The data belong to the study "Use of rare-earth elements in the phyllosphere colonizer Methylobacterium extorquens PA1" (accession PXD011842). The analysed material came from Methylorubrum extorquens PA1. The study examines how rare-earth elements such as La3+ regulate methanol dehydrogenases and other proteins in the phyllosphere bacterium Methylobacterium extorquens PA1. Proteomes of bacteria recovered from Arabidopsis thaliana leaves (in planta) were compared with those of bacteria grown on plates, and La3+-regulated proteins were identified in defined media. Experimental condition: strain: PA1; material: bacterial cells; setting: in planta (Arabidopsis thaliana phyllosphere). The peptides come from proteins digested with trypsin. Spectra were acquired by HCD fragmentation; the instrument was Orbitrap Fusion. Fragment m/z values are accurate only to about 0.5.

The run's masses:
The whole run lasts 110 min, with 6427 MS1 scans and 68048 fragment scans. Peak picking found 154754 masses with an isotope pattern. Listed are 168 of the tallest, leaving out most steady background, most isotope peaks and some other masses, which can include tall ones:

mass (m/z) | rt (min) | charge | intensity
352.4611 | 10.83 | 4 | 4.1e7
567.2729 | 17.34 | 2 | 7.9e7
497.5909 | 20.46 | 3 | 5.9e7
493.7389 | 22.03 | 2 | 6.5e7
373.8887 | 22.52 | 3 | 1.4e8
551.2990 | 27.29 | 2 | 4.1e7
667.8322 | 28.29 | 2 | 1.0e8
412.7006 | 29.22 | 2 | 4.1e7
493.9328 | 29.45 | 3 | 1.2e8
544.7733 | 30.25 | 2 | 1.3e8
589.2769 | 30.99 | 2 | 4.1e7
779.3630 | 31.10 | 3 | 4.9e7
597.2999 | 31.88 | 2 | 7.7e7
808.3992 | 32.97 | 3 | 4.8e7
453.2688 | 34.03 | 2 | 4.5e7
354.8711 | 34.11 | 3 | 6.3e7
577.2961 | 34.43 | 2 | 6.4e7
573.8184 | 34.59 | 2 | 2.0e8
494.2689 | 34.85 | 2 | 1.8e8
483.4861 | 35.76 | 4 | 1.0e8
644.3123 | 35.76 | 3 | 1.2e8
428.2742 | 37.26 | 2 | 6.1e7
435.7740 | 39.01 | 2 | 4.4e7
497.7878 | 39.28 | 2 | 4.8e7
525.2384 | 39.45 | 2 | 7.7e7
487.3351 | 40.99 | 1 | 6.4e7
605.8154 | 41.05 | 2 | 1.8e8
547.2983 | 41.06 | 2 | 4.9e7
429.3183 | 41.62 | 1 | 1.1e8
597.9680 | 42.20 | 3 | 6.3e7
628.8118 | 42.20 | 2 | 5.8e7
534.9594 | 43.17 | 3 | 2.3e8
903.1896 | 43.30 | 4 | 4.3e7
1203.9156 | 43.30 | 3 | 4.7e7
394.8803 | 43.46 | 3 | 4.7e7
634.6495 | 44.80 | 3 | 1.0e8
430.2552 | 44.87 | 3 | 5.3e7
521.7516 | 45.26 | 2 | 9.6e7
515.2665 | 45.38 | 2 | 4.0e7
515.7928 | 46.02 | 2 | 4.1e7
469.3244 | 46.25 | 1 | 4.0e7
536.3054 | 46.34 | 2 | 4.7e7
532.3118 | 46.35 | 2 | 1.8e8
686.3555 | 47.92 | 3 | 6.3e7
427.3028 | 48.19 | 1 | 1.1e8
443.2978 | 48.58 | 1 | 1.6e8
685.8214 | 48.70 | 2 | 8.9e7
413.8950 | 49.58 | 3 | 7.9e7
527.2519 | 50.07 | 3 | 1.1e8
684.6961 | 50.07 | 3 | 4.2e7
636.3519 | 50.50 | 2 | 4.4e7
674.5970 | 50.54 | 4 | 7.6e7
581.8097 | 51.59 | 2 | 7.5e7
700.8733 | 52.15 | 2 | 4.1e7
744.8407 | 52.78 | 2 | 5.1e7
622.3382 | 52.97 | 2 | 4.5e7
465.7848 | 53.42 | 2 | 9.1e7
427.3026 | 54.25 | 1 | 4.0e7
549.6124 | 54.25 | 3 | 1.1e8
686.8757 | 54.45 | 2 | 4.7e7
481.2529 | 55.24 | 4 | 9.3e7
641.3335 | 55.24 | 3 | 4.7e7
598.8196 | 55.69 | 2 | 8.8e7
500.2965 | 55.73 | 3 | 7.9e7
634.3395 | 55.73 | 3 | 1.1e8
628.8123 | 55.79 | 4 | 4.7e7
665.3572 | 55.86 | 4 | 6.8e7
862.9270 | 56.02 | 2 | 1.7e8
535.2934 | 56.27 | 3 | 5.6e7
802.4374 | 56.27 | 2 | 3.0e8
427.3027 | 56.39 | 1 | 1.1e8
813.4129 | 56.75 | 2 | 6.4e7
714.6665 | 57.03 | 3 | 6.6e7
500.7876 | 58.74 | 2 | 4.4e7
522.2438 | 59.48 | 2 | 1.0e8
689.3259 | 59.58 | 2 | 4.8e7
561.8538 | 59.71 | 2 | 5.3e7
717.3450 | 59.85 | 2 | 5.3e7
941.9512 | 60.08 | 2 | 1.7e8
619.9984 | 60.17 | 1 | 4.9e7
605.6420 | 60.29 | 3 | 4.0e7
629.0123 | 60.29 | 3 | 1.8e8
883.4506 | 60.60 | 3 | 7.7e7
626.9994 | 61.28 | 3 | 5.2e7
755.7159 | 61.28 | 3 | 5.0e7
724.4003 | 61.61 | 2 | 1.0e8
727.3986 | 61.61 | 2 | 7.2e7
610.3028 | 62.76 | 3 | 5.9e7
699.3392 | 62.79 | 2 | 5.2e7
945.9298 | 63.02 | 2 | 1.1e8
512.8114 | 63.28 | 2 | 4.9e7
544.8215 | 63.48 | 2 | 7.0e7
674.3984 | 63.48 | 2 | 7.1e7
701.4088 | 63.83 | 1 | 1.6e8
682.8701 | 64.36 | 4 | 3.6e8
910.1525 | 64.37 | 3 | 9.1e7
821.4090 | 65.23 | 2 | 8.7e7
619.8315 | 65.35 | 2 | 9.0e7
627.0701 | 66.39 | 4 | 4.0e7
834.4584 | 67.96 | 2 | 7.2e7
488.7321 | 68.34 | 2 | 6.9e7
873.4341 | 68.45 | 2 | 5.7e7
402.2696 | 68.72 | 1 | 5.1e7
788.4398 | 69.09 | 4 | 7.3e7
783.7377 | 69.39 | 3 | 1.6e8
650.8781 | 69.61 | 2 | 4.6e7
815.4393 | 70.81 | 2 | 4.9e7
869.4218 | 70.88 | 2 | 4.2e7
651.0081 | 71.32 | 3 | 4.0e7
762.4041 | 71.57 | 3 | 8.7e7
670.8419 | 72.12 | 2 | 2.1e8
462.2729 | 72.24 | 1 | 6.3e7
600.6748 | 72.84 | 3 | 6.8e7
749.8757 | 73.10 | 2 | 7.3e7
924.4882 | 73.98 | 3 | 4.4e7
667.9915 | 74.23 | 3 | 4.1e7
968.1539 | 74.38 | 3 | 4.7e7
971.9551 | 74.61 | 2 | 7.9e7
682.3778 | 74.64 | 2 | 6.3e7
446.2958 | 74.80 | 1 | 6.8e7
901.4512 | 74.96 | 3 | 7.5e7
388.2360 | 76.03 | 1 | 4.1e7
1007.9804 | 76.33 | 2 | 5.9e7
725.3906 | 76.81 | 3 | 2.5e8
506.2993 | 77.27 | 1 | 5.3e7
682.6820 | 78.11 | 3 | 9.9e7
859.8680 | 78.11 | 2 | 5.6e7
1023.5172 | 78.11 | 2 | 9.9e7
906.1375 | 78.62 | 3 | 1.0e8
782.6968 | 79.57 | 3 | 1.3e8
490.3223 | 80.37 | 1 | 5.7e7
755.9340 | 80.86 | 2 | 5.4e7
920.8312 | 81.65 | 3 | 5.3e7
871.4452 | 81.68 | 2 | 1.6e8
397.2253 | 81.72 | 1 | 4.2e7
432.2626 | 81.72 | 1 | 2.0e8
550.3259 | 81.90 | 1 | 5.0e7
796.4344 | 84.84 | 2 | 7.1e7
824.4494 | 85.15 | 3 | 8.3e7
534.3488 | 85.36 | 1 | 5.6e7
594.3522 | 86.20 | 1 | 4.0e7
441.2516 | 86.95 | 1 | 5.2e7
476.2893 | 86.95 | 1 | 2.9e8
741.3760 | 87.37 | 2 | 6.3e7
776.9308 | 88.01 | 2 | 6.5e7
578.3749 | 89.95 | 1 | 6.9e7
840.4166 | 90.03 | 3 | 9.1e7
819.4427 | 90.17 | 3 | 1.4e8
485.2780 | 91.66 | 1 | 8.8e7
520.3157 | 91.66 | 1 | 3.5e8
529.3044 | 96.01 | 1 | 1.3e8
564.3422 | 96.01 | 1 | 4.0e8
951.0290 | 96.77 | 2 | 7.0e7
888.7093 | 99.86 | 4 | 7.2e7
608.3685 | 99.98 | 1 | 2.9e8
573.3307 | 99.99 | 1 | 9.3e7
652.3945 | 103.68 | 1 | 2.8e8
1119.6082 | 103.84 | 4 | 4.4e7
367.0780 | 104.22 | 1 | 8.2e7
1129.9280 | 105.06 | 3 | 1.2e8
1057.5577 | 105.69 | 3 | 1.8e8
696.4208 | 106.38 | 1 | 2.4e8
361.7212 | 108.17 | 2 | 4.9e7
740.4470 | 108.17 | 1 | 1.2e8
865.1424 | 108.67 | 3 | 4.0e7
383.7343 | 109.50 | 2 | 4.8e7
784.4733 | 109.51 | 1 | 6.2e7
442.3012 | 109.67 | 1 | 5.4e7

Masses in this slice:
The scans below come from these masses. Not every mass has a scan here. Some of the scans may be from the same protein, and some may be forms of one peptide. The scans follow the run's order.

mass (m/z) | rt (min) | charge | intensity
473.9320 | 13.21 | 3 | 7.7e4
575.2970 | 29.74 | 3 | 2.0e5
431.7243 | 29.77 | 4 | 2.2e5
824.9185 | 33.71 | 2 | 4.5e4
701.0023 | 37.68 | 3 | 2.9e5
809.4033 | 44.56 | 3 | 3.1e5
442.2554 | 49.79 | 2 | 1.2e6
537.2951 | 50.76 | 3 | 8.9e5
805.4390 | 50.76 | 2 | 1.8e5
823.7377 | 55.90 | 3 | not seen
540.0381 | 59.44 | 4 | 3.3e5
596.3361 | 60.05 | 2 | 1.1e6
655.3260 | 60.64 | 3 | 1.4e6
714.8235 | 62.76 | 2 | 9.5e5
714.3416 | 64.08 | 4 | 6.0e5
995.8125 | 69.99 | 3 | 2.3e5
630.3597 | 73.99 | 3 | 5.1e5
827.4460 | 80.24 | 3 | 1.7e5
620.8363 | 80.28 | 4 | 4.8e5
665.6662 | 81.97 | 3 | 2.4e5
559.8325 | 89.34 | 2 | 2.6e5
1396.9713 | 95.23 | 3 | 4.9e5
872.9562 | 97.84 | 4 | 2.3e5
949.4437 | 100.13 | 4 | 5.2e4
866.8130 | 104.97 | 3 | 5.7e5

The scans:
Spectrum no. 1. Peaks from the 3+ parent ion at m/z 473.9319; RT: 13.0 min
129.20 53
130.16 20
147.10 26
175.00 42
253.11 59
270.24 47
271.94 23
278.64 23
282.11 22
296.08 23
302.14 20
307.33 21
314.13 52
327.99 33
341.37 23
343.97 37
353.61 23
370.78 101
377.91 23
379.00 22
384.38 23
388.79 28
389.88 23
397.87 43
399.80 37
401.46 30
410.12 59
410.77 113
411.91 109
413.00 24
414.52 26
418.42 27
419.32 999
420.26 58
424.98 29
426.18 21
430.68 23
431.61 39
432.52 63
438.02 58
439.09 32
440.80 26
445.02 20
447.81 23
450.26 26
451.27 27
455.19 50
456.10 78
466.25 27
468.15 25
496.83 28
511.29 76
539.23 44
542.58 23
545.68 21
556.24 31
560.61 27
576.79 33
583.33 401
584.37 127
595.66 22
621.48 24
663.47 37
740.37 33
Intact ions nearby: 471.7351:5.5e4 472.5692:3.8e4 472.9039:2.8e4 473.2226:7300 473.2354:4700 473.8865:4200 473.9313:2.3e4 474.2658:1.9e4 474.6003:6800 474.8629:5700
Best match: LRPTDPPSPQRR
Confidence in the match: 99%
Ion assignments:
ion	m/z
b2	270.24
y6 2+	370.78
y7 2+	419.32
b5	583.33
b5 isotope	584.37
y6	740.37

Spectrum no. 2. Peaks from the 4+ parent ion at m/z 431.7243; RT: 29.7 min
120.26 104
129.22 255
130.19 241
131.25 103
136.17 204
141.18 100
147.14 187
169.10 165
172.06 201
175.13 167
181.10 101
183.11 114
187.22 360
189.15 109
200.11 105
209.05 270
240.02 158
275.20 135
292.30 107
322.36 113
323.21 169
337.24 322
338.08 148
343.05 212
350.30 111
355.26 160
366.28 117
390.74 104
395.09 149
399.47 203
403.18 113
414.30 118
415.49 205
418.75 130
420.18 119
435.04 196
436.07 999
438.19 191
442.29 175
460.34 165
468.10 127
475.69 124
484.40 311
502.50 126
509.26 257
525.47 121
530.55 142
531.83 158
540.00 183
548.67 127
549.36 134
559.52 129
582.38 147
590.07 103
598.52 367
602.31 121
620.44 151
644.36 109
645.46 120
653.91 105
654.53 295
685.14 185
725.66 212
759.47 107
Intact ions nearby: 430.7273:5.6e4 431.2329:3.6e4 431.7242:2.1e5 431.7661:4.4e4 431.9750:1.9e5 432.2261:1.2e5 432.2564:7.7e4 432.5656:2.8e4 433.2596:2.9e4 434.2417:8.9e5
Best match: EGTLQVEHAHLAYQK
Confidence in the match: 99%
Ion assignments:
ion	m/z
imm(Y)	136.17
y1	147.14
b2-H2O	169.10
b2	187.22
y2	275.20
y3	438.19
y8 2+	484.40
y4	509.26
y10 2+	598.52
b13 2+	725.66
y6	759.47

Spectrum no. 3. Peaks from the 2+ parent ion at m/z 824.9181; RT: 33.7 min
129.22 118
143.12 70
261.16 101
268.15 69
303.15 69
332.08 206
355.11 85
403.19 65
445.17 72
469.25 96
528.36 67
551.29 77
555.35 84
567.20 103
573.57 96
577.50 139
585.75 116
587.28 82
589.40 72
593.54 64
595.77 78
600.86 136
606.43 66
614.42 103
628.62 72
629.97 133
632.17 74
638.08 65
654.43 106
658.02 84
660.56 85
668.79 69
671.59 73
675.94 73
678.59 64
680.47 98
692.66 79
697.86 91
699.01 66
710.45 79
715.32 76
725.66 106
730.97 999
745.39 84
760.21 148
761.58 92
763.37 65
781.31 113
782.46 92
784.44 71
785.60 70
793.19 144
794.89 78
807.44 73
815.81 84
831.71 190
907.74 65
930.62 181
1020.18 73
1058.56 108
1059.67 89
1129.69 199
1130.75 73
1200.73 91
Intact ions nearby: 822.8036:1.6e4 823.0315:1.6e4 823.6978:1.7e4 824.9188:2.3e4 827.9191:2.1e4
Best match: STPYAAQVAAEDAARK
Confidence in the match: 99%
Ion assignments:
ion	m/z
y1-H2O	129.22
b3-H2O	268.15
y2	303.15
y4	445.17
y12 2+	600.86
y14 2+	730.97
parent-H2O 2+	815.81
y8	831.71
y9	930.62
y10	1058.56
y10 isotope	1059.67
y11	1129.69
y11 isotope	1130.75
y12	1200.73

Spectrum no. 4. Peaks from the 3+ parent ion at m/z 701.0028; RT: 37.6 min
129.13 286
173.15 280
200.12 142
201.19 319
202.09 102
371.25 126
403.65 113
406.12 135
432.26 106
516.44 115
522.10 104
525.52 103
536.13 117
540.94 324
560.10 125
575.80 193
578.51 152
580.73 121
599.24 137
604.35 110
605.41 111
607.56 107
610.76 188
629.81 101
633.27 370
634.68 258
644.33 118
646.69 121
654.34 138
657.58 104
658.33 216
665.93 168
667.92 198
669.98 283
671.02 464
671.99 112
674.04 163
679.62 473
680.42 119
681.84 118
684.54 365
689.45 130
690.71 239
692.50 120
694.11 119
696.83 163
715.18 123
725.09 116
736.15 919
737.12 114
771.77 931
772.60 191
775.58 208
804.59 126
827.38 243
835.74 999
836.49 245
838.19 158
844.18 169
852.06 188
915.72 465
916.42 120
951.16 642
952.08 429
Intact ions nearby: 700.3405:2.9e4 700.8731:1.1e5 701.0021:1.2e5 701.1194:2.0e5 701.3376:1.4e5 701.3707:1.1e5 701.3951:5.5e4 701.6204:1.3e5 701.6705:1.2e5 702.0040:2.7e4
Best match: AEAC[Carbamidomethyl]QAMGSDRLHGEILSR
Confidence in the match: 99%
Ion assignments:
ion	m/z
a2	173.15
b2	201.19
b4	432.26
y9 2+	540.94
b5	560.10
y13 2+	736.15
y14 2+	771.77
y15 2+	835.74
y16 2+	915.72
y17 2+	951.16

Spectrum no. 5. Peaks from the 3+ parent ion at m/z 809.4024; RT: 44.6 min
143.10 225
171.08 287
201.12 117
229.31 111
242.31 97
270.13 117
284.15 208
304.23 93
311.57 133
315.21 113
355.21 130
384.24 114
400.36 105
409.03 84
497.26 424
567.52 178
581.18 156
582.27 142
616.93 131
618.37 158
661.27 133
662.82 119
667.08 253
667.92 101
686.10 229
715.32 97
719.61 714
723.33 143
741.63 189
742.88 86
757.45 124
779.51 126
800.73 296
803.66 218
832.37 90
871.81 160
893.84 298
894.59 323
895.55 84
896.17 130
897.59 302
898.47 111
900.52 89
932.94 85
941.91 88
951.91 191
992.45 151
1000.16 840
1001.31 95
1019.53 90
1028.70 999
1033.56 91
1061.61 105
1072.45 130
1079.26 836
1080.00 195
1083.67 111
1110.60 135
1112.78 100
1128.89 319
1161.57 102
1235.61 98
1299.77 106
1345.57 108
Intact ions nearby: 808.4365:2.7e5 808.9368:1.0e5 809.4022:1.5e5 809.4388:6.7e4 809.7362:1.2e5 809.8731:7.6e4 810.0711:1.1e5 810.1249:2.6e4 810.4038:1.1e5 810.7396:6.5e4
Best match: AVVTGPDGSERPVHMGSYGIGPSR
Confidence in the match: 90%
Ion assignments:
ion	m/z
a2	143.10
b2	171.08
a3	242.31
b3	270.13
a6	497.26
y20 3+	686.10
y21 3+	719.61
y14 2+	757.45
parent-H2O 3+	803.66
y17 2+	893.84
y18 2+	951.91
y19 2+	1000.16
y20 2+	1028.70
y21 2+	1079.26
y22 2+	1128.89
y11	1161.57

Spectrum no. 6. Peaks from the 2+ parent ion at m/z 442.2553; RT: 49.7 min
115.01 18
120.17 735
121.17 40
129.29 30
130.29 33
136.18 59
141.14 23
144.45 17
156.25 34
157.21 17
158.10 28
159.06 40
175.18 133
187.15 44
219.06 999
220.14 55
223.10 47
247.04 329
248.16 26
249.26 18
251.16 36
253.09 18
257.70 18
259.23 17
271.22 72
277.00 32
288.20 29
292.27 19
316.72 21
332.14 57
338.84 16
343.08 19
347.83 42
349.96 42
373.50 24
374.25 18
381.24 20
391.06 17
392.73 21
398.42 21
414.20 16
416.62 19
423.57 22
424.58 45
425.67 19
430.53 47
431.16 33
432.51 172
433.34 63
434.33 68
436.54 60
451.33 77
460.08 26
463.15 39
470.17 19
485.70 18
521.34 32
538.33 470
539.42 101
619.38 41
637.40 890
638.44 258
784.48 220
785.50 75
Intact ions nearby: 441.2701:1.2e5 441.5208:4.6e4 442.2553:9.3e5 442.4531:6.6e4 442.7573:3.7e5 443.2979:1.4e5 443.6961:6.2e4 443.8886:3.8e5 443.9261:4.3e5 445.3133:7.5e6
Best match: VFVSYLR
Confidence in the match: 99%
Ion assignments:
ion	m/z
imm(F)	120.17
imm(Y)	136.18
y1-NH3	158.10
y1	175.18
a2	219.06
b2	247.04
y2-NH3	271.22
y2	288.20
y6 2+	392.73
y3-NH3	434.33
y3	451.33
y4-NH3	521.34
y4	538.33
y4 isotope	539.42
y5-H2O	619.38
y5	637.40
y5 isotope	638.44
y6	784.48
y6 isotope	785.50

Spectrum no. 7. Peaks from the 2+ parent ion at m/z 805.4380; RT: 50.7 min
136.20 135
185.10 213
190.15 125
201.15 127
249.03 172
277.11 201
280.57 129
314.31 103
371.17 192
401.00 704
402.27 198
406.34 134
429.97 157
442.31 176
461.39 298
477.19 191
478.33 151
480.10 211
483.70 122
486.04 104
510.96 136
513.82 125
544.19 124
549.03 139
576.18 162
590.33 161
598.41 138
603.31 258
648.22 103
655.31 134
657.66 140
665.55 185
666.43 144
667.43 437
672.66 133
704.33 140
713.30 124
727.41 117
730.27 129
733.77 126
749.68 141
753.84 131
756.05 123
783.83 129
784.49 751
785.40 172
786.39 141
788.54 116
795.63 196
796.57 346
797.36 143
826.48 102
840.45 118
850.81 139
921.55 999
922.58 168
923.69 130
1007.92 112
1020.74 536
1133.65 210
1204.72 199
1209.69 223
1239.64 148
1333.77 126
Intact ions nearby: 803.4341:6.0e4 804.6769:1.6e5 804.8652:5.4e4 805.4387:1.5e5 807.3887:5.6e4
Best match: YIEALVHGEGVAPVR
Confidence in the match: 99%
Ion assignments:
ion	m/z
b2	277.11
y3	371.17
b3	406.34
y4	442.31
y9 2+	461.39
b4	477.19
y10 2+	510.96
b5	590.33
y6	598.41
y13 2+	667.43
y7	727.41
y8	784.49
y8 isotope	785.40
parent-H2O 2+	796.57
b7	826.48
y9	921.55
y9 isotope	922.58
y10	1020.74
y11	1133.65
y12	1204.72
b12	1239.64
y13	1333.77

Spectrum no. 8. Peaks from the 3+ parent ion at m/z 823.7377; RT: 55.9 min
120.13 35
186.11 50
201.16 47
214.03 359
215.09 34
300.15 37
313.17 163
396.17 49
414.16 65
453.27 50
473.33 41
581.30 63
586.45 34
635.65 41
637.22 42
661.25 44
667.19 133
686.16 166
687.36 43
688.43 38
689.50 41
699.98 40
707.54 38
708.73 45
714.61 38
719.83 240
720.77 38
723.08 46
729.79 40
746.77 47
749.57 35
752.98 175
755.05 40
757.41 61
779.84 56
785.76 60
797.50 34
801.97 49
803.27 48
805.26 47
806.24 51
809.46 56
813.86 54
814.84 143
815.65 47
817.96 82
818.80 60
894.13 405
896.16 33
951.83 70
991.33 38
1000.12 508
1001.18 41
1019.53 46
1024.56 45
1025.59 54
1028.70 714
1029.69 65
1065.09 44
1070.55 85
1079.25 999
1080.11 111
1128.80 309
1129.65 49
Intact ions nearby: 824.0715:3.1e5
Best match: [Carbamyl]-AVVTGPDGSERPVHMGSYGIGPSR
Confidence in the match: 40%
Ion assignments:
ion	m/z
a2	186.11
b2	214.03
b3	313.17
b4-H2O	396.17
b4	414.16
y6	586.45
y19 3+	667.19
y20 3+	686.16
y21 3+	719.83
y22 3+	752.98
y14 2+	757.41
y17 2+	894.13
y19 2+	1000.12
y10	1024.56
y20 2+	1028.70
y21 2+	1079.25
y22 2+	1128.80

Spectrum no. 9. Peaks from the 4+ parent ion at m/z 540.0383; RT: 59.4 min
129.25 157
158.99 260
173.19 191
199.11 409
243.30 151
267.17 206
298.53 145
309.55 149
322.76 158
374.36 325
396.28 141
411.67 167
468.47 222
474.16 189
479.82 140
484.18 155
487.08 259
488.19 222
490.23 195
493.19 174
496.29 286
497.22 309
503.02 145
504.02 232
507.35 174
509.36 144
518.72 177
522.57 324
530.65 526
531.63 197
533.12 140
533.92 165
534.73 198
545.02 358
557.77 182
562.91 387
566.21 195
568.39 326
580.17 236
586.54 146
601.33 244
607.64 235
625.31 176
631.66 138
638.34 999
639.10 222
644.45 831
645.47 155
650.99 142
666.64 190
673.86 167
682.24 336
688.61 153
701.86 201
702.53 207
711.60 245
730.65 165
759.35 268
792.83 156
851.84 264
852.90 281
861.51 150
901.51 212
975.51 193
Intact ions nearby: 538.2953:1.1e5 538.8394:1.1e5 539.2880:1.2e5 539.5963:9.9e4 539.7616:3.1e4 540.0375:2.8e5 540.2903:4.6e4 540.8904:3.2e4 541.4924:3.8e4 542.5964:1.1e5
Best match: IIEVWNKADLLDEGERTR
Confidence in the match: 99%
Ion assignments:
ion	m/z
imm(W)	158.99
a2	199.11
y6 2+	374.36
y9 2+	545.02
y14 3+	568.39
y5-NH3 or y15 3+	601.33
y16 3+	644.45
y17 3+	682.24
y12 2+	701.86
y13 2+	759.35
y14 2+	851.84
y15 2+	901.51
y8	975.51

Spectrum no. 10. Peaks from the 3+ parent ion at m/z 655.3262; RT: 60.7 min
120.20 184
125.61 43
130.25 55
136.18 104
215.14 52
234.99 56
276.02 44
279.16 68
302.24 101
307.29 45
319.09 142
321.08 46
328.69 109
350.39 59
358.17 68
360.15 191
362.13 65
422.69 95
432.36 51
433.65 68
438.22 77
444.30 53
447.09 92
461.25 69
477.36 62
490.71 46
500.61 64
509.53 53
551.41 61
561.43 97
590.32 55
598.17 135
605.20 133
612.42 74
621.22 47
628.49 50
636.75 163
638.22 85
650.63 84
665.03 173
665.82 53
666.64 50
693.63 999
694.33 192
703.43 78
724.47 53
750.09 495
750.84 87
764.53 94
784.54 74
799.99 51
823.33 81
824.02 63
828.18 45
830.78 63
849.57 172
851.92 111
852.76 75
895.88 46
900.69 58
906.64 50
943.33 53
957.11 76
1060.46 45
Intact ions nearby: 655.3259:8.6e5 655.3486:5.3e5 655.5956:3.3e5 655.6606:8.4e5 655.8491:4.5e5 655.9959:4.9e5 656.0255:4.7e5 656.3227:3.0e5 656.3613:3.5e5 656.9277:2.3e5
Best match: GGFGFLGGPGETQIEADRR
Confidence in the match: 90%
Ion assignments:
ion	m/z
imm(F)	120.20
b7 2+ or b4	319.09
b6-H2O	561.43
y11 2+ or y18 3+	636.75
y12 2+	665.03
b8 or y13 2+	693.63
y14 2+	750.09
y16 2+	851.92
b18 2+	895.88

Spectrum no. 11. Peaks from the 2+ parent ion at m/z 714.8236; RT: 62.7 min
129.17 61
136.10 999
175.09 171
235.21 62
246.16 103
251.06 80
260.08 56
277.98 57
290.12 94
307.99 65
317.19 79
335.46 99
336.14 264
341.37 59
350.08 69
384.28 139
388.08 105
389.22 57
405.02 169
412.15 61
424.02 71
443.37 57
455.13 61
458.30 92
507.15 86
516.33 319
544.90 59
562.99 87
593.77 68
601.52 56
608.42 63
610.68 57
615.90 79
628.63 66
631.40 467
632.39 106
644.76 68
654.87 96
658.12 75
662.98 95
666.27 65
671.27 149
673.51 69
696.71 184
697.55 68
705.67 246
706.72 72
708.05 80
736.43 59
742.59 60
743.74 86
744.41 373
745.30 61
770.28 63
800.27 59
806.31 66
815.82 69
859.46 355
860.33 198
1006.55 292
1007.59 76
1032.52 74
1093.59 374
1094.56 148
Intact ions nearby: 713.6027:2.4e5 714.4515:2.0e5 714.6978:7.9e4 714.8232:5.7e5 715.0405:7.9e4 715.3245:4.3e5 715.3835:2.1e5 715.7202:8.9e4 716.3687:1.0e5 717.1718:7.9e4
Best match: DGYSFDIDQAAAR
Confidence in the match: 99%
Ion assignments:
ion	m/z
imm(Y)	136.10
y1	175.09
y2	246.16
y3	317.19
b3	336.14
b4-H2O	405.02
y5	516.33
y6	631.40
y6 isotope	632.39
parent-H2O 2+	705.67
y7	744.41
y7 isotope	745.30
y8	859.46
y8 isotope	860.33
y9	1006.55
y9 isotope	1007.59
y10	1093.59
y10 isotope	1094.56

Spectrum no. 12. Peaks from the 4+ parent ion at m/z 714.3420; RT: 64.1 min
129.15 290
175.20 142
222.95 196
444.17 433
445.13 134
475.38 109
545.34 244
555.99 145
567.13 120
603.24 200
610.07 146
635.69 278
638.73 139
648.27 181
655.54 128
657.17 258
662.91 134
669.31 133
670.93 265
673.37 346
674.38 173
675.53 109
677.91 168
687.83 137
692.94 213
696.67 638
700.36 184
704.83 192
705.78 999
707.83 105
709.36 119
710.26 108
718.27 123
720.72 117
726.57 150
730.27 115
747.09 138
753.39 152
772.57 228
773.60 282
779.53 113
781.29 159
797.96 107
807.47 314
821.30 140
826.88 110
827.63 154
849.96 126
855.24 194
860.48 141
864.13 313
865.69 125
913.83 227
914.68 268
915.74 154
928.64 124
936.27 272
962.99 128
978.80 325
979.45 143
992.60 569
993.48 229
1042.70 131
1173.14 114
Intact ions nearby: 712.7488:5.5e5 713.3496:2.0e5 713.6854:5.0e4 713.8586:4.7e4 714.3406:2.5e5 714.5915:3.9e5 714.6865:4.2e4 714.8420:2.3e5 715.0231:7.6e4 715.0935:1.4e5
Best match: GAEPFDDFRPQVHDSDGLVVQTPGDR
Confidence in the match: 90%
Ion assignments:
ion	m/z
b2	129.15
y1	175.20
y4	444.17
y4 isotope	445.13
y5	545.34
b15 3+ or b10 2+	567.13
y6	673.37
y6 isotope	674.38
y20 3+	747.09
y7	772.57
b15 2+	849.96
b17 2+	936.27
b18 2+	992.60

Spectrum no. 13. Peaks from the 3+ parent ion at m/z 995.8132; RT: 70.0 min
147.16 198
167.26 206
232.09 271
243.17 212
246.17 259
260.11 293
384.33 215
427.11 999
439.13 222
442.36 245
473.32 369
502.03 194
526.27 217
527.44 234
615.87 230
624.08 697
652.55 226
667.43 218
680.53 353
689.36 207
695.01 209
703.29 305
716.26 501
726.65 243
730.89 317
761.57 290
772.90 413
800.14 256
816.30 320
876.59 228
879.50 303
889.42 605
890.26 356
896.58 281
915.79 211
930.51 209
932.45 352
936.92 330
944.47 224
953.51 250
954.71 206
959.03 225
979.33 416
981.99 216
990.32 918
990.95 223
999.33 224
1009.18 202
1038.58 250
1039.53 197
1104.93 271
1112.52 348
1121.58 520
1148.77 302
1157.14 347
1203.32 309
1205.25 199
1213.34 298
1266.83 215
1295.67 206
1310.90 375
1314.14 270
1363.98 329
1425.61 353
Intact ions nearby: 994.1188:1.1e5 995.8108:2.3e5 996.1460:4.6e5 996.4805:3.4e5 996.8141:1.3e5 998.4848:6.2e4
Best match: QMTTVNAPNVHALAIDGNFDDC[Carbamidomethyl]QNIVK
Confidence in the match: 90%
Ion assignments:
ion	m/z
y1	147.16
a2	232.09
b2-NH3	243.17
y2	246.17
b2	260.11
y4	473.32
b13-H2O 2+	680.53
b13 2+	689.36
y6	761.57
y7	876.59
y26 3+	953.51
b10-H2O	1038.58
y22 2+	1213.34
b24 2+	1314.14
y25 2+	1363.98

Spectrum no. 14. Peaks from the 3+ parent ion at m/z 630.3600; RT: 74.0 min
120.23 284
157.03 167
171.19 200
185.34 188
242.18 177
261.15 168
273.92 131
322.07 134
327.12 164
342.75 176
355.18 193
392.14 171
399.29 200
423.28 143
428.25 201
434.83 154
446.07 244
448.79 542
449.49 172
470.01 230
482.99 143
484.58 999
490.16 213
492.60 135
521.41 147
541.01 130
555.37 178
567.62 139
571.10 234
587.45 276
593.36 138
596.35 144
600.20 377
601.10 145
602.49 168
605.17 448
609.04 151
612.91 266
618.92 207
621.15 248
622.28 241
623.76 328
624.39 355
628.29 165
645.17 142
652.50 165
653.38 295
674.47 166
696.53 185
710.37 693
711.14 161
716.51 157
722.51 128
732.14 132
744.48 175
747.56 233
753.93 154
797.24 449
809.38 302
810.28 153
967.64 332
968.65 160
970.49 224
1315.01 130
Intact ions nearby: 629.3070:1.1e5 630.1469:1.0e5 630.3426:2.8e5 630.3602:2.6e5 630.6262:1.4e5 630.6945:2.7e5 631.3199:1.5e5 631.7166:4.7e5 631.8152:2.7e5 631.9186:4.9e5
Best match: ARVPYPIVALVGYTNAGK
Confidence in the match: 99%
Ion assignments:
ion	m/z
b3 or y6 2+	327.12
b6 2+	342.75
b7 2+	399.29
b8 2+	448.79
b9 2+	484.58
y5	490.16
b10 2+	541.01
b5	587.45
b12 2+	618.92
parent-H2O 3+	624.39
y6	653.38
y7	710.37
b7	797.24
y8	809.38
y8 isotope	810.28
b9	967.64
b9 isotope	968.65

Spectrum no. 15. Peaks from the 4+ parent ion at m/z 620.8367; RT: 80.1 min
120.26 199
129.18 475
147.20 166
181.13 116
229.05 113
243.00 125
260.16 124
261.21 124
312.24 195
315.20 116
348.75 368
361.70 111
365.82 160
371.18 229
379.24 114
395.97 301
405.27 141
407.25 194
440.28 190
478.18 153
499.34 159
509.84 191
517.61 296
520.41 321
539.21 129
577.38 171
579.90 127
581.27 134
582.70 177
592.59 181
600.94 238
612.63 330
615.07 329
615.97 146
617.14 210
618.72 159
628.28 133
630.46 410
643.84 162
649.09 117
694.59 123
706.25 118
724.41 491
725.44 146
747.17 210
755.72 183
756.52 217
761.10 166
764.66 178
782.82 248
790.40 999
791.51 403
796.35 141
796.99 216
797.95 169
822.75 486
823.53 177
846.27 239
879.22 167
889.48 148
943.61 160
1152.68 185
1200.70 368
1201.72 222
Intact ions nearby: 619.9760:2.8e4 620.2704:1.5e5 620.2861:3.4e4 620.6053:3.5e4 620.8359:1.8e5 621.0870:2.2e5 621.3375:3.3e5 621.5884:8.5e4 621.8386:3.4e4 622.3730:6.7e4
Best match: VGHLLGFLDEAKPDVVC[Carbamidomethyl]LQELK
Confidence in the match: 99%
Ion assignments:
ion	m/z
imm(F)	120.26
a2 or y1-H2O	129.18
y1	147.20
y2	260.16
y6 2+	395.97
b4	407.25
y4-H2O	499.34
b5	520.41
b6	577.38
y10 2+	600.94
y5	630.46
b7	724.41
b7 isotope	725.44
b14 2+	747.17
y6	790.40
y6 isotope	791.51
b15 2+	796.35
y14 2+	822.75
b16 2+	846.27
y15 2+	879.22
y7	889.48
b11	1152.68
y10	1200.70
y10 isotope	1201.72

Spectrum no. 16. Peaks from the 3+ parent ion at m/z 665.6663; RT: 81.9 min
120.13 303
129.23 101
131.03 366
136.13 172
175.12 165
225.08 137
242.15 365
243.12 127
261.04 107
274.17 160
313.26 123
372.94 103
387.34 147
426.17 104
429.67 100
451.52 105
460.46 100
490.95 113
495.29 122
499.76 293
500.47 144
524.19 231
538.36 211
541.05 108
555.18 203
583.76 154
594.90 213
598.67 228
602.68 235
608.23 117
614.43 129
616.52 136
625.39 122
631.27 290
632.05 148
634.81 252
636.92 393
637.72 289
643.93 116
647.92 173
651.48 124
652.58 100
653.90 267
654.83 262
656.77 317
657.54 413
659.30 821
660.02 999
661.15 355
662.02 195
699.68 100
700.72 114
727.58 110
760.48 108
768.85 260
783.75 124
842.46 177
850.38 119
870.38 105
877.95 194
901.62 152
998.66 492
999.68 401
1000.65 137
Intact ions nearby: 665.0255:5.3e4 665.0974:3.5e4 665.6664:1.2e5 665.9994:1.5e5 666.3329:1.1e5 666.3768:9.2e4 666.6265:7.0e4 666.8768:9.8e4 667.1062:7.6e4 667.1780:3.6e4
Best match: LQAFC[Carbamidomethyl]DFDPTYLHLVR
Confidence in the match: 99%
Ion assignments:
ion	m/z
imm(F)	120.13
imm(Y)	136.13
y1	175.12
b2-NH3	225.08
b2	242.15
y2	274.17
b3	313.26
y3	387.34
y7 2+	451.52
y4	524.19
parent-H2O 3+	660.02
y12 2+	768.85
y7	901.62
y8	998.66

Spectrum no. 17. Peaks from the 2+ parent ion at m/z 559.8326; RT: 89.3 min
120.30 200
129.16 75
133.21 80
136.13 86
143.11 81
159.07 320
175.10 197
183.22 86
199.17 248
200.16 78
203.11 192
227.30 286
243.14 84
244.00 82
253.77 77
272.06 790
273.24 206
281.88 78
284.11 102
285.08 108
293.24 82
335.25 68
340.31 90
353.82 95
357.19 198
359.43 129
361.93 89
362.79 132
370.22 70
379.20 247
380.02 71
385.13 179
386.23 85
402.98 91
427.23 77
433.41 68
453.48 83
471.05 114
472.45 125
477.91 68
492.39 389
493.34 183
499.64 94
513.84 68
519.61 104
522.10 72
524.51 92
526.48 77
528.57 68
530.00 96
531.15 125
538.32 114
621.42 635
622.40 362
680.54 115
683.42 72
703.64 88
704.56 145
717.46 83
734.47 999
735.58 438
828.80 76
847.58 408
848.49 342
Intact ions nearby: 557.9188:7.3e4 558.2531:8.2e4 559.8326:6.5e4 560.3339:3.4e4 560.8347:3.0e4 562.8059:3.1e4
Best match: TGLILEIFGR
Confidence in the match: 99%
Ion assignments:
ion	m/z
imm(F)	120.30
b2	159.07
y1	175.10
b3	272.06
a4	357.19
y3	379.20
y3 isotope	380.02
b4	385.13
y4	492.39
y5	621.42
y6	734.47
y6 isotope	735.58
y7	847.58

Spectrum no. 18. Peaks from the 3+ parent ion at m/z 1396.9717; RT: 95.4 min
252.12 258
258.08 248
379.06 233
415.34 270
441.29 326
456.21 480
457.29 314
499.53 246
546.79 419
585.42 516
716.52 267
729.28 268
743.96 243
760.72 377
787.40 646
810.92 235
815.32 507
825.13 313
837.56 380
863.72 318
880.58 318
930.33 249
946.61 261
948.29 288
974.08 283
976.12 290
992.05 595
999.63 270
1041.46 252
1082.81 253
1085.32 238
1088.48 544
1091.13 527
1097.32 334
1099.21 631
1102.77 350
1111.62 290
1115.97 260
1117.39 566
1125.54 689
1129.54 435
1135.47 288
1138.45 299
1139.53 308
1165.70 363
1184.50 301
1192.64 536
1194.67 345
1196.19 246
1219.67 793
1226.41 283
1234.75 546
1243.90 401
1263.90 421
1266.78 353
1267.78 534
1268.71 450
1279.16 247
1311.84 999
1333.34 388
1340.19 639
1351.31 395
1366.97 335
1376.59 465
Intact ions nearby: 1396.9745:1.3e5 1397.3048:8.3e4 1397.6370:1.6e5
Best match: MGC[Carbamidomethyl]DWHGTSADGVTVEPVYC[Carbamidomethyl]LGLC[Carbamidomethyl]ANAPAALVDDEPLAR as its M+1 isotope
Confidence in the match: 60%
Ion assignments:
ion	m/z
y4	456.21
y5	585.42
b6	787.40
y7	815.32
b10-H2O	1085.32
y22 2+	1194.67
y12	1266.78

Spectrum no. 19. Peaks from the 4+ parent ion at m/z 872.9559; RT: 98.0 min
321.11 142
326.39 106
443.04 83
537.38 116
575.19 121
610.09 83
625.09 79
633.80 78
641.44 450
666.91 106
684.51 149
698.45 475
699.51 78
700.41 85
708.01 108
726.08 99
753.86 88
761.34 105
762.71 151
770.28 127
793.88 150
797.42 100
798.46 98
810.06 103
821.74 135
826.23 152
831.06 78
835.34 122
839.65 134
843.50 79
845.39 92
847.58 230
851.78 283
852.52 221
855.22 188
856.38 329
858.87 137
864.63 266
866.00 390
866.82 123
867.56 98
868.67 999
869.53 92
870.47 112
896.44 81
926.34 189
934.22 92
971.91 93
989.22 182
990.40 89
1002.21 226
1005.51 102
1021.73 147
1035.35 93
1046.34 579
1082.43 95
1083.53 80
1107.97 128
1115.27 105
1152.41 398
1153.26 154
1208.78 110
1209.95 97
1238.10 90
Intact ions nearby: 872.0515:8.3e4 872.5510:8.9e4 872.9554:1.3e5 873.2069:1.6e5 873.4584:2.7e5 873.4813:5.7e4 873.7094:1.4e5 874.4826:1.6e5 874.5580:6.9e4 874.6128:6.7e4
Best match: RVEIFLQSPEGVRPFGYDPDLFDLGPALQGR
Confidence in the match: 90%
Ion assignments:
ion	m/z
y6	641.44
y7	698.45
y7 isotope	699.51
y16 2+	867.56
b18 2+	1046.34
b20 2+	1152.41
b21 2+	1208.78

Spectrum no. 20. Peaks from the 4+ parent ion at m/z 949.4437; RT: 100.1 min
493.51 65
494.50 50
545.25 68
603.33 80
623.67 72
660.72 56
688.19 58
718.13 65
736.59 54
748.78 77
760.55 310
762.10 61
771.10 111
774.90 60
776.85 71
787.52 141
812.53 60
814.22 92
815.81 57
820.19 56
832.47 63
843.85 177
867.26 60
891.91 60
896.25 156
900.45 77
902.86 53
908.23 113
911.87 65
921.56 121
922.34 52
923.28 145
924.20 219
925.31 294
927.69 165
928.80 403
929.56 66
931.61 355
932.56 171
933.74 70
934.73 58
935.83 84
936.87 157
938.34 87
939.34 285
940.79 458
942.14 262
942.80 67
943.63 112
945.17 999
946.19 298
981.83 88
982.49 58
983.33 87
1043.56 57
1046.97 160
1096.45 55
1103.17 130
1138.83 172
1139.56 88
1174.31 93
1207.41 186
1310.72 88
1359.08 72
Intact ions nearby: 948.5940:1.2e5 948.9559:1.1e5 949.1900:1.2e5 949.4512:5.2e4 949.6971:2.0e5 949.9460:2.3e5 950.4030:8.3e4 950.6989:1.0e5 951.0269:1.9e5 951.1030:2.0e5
Best match: VGDGAC[Carbamidomethyl]DTAC[Carbamidomethyl]AEIQAALETAGLSVLYDDRDERPGAK
Confidence in the match: 90%
Ion assignments:
ion	m/z
b15 2+	760.55
y16 2+	896.25
y8	928.80
y17 2+	931.61
parent-H2O 4+	945.17
y18 2+	981.83
y9	1043.56
y19 2+	1046.97
y20 2+	1103.17
y21 2+	1138.83
y22 2+ or b33 3+	1174.31
b12	1207.41

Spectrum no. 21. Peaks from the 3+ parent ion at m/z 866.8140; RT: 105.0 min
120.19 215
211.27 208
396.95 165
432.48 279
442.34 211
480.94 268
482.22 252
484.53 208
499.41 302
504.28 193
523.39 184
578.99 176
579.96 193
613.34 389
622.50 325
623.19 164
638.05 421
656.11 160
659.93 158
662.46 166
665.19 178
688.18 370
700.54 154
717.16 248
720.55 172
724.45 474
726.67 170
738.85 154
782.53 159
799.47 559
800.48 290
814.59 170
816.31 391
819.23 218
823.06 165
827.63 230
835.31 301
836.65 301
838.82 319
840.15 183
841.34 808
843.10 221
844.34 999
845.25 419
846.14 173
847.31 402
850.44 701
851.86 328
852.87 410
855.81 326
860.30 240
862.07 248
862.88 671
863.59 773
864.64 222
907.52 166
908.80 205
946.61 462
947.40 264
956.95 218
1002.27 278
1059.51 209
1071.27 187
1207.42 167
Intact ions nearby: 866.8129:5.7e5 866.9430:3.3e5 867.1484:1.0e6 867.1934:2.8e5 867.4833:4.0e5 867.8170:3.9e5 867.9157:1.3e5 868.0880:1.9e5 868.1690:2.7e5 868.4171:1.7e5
Best match: RPIAALGLAPLTSMFLFGENGPGLR
Confidence in the match: 90%
Ion assignments:
ion	m/z
imm(F)	120.19
b8 2+	396.95
b9 2+	432.48
y4	442.34
b10 2+	480.94
y5	499.41
b12-H2O 2+	578.99
y6	613.34
b6	622.50
b7-NH3	662.46
b14-H2O 2+	688.18
y7-H2O	724.45
y8	799.47
y8 isotope	800.48
b9	863.59
b9 isotope	864.64
y9	946.61
y10	1059.51

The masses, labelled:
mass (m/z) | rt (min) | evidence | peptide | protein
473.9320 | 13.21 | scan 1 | LRPTDPPSPQRR | Glucan biosynthesis protein D (A0A1S1NVQ3)
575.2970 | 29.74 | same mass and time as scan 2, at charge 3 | EGTLQVEHAHLAYQK | hflX
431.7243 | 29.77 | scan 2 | EGTLQVEHAHLAYQK | hflX
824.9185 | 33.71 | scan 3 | STPYAAQVAAEDAARK | rpsK
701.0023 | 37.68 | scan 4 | AEAC[Carbamidomethyl]QAMGSDRLHGEILSR | fdh2C
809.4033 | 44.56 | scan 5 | AVVTGPDGSERPVHMGSYGIGPSR | proS
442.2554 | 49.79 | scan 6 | VFVSYLR | proS
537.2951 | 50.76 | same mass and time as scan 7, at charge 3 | YIEALVHGEGVAPVR | Exodeoxyribonuclease III (A0A1S1P581)
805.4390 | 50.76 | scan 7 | YIEALVHGEGVAPVR | Exodeoxyribonuclease III (A0A1S1P581)
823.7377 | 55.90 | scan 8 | [Carbamyl]-AVVTGPDGSERPVHMGSYGIGPSR (only a guess) | proS, if the peptide is right
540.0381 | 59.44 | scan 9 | IIEVWNKADLLDEGERTR | hflX
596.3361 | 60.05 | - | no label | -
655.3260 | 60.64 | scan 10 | GGFGFLGGPGETQIEADRR | hflX
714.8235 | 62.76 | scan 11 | DGYSFDIDQAAAR | proS
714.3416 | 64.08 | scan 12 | GAEPFDDFRPQVHDSDGLVVQTPGDR | Glucan biosynthesis protein D (A0A1S1NVQ3)
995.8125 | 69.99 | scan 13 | QMTTVNAPNVHALAIDGNFDDC[Carbamidomethyl]QNIVK | Threonine synthase (A0A1S1P8E9)
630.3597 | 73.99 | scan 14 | ARVPYPIVALVGYTNAGK | hflX
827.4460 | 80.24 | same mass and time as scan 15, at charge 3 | VGHLLGFLDEAKPDVVC[Carbamidomethyl]LQELK | Exodeoxyribonuclease III (A0A1S1P581)
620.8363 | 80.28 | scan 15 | VGHLLGFLDEAKPDVVC[Carbamidomethyl]LQELK | Exodeoxyribonuclease III (A0A1S1P581)
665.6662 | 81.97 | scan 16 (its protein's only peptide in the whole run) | LQAFC[Carbamidomethyl]DFDPTYLHLVR | Cyclic nucleotide-binding protein (A0A1S1PAB7) (rests on one peptide)
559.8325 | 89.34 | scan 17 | TGLILEIFGR | hflX
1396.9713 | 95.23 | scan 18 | MGC[Carbamidomethyl]DWHGTSADGVTVEPVYC[Carbamidomethyl]LGLC[Carbamidomethyl]ANAPAALVDDEPLAR as its M+1 isotope (uncertain) | fdh2C, if the peptide is right
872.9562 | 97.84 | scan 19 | RVEIFLQSPEGVRPFGYDPDLFDLGPALQGR | a variant or close relative of Glucan biosynthesis protein D (A0A1S1NVQ3)
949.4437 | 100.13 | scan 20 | VGDGAC[Carbamidomethyl]DTAC[Carbamidomethyl]AEIQAALETAGLSVLYDDRDERPGAK | proS
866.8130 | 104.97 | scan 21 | RPIAALGLAPLTSMFLFGENGPGLR | Glucan biosynthesis protein D (A0A1S1NVQ3)

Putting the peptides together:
- Scans 1, 12, 19 and 21: 4 peptides of Glucan biosynthesis protein D (BK022_23800, A0A1S1NVQ3, Methylorubrum extorquens) or of its close relatives.
- Scans 2, 9, 10, 14 and 17: 5 peptides of GTPase HflX (hflX, A0A2N9AQC5, Methylorubrum extorquens). These scans cover residues 134-143, 149-163, 178-196, 224-241 and 345-362 of its 471 residues.
- Scans 5, 6, 11 and 20: 4 peptides of Proline--tRNA ligase (proS, A9W1L5, Methylorubrum extorquens). These scans cover residues 159-171, 177-183, 300-323 and 356-391 of its 441 residues. Scan 8 may belong here too.
- Scans 7 and 15: 2 peptides of Exodeoxyribonuclease III (BK022_16790, A0A1S1P581, Methylorubrum extorquens). These scans cover residues 15-36 and 93-107 of its 264 residues.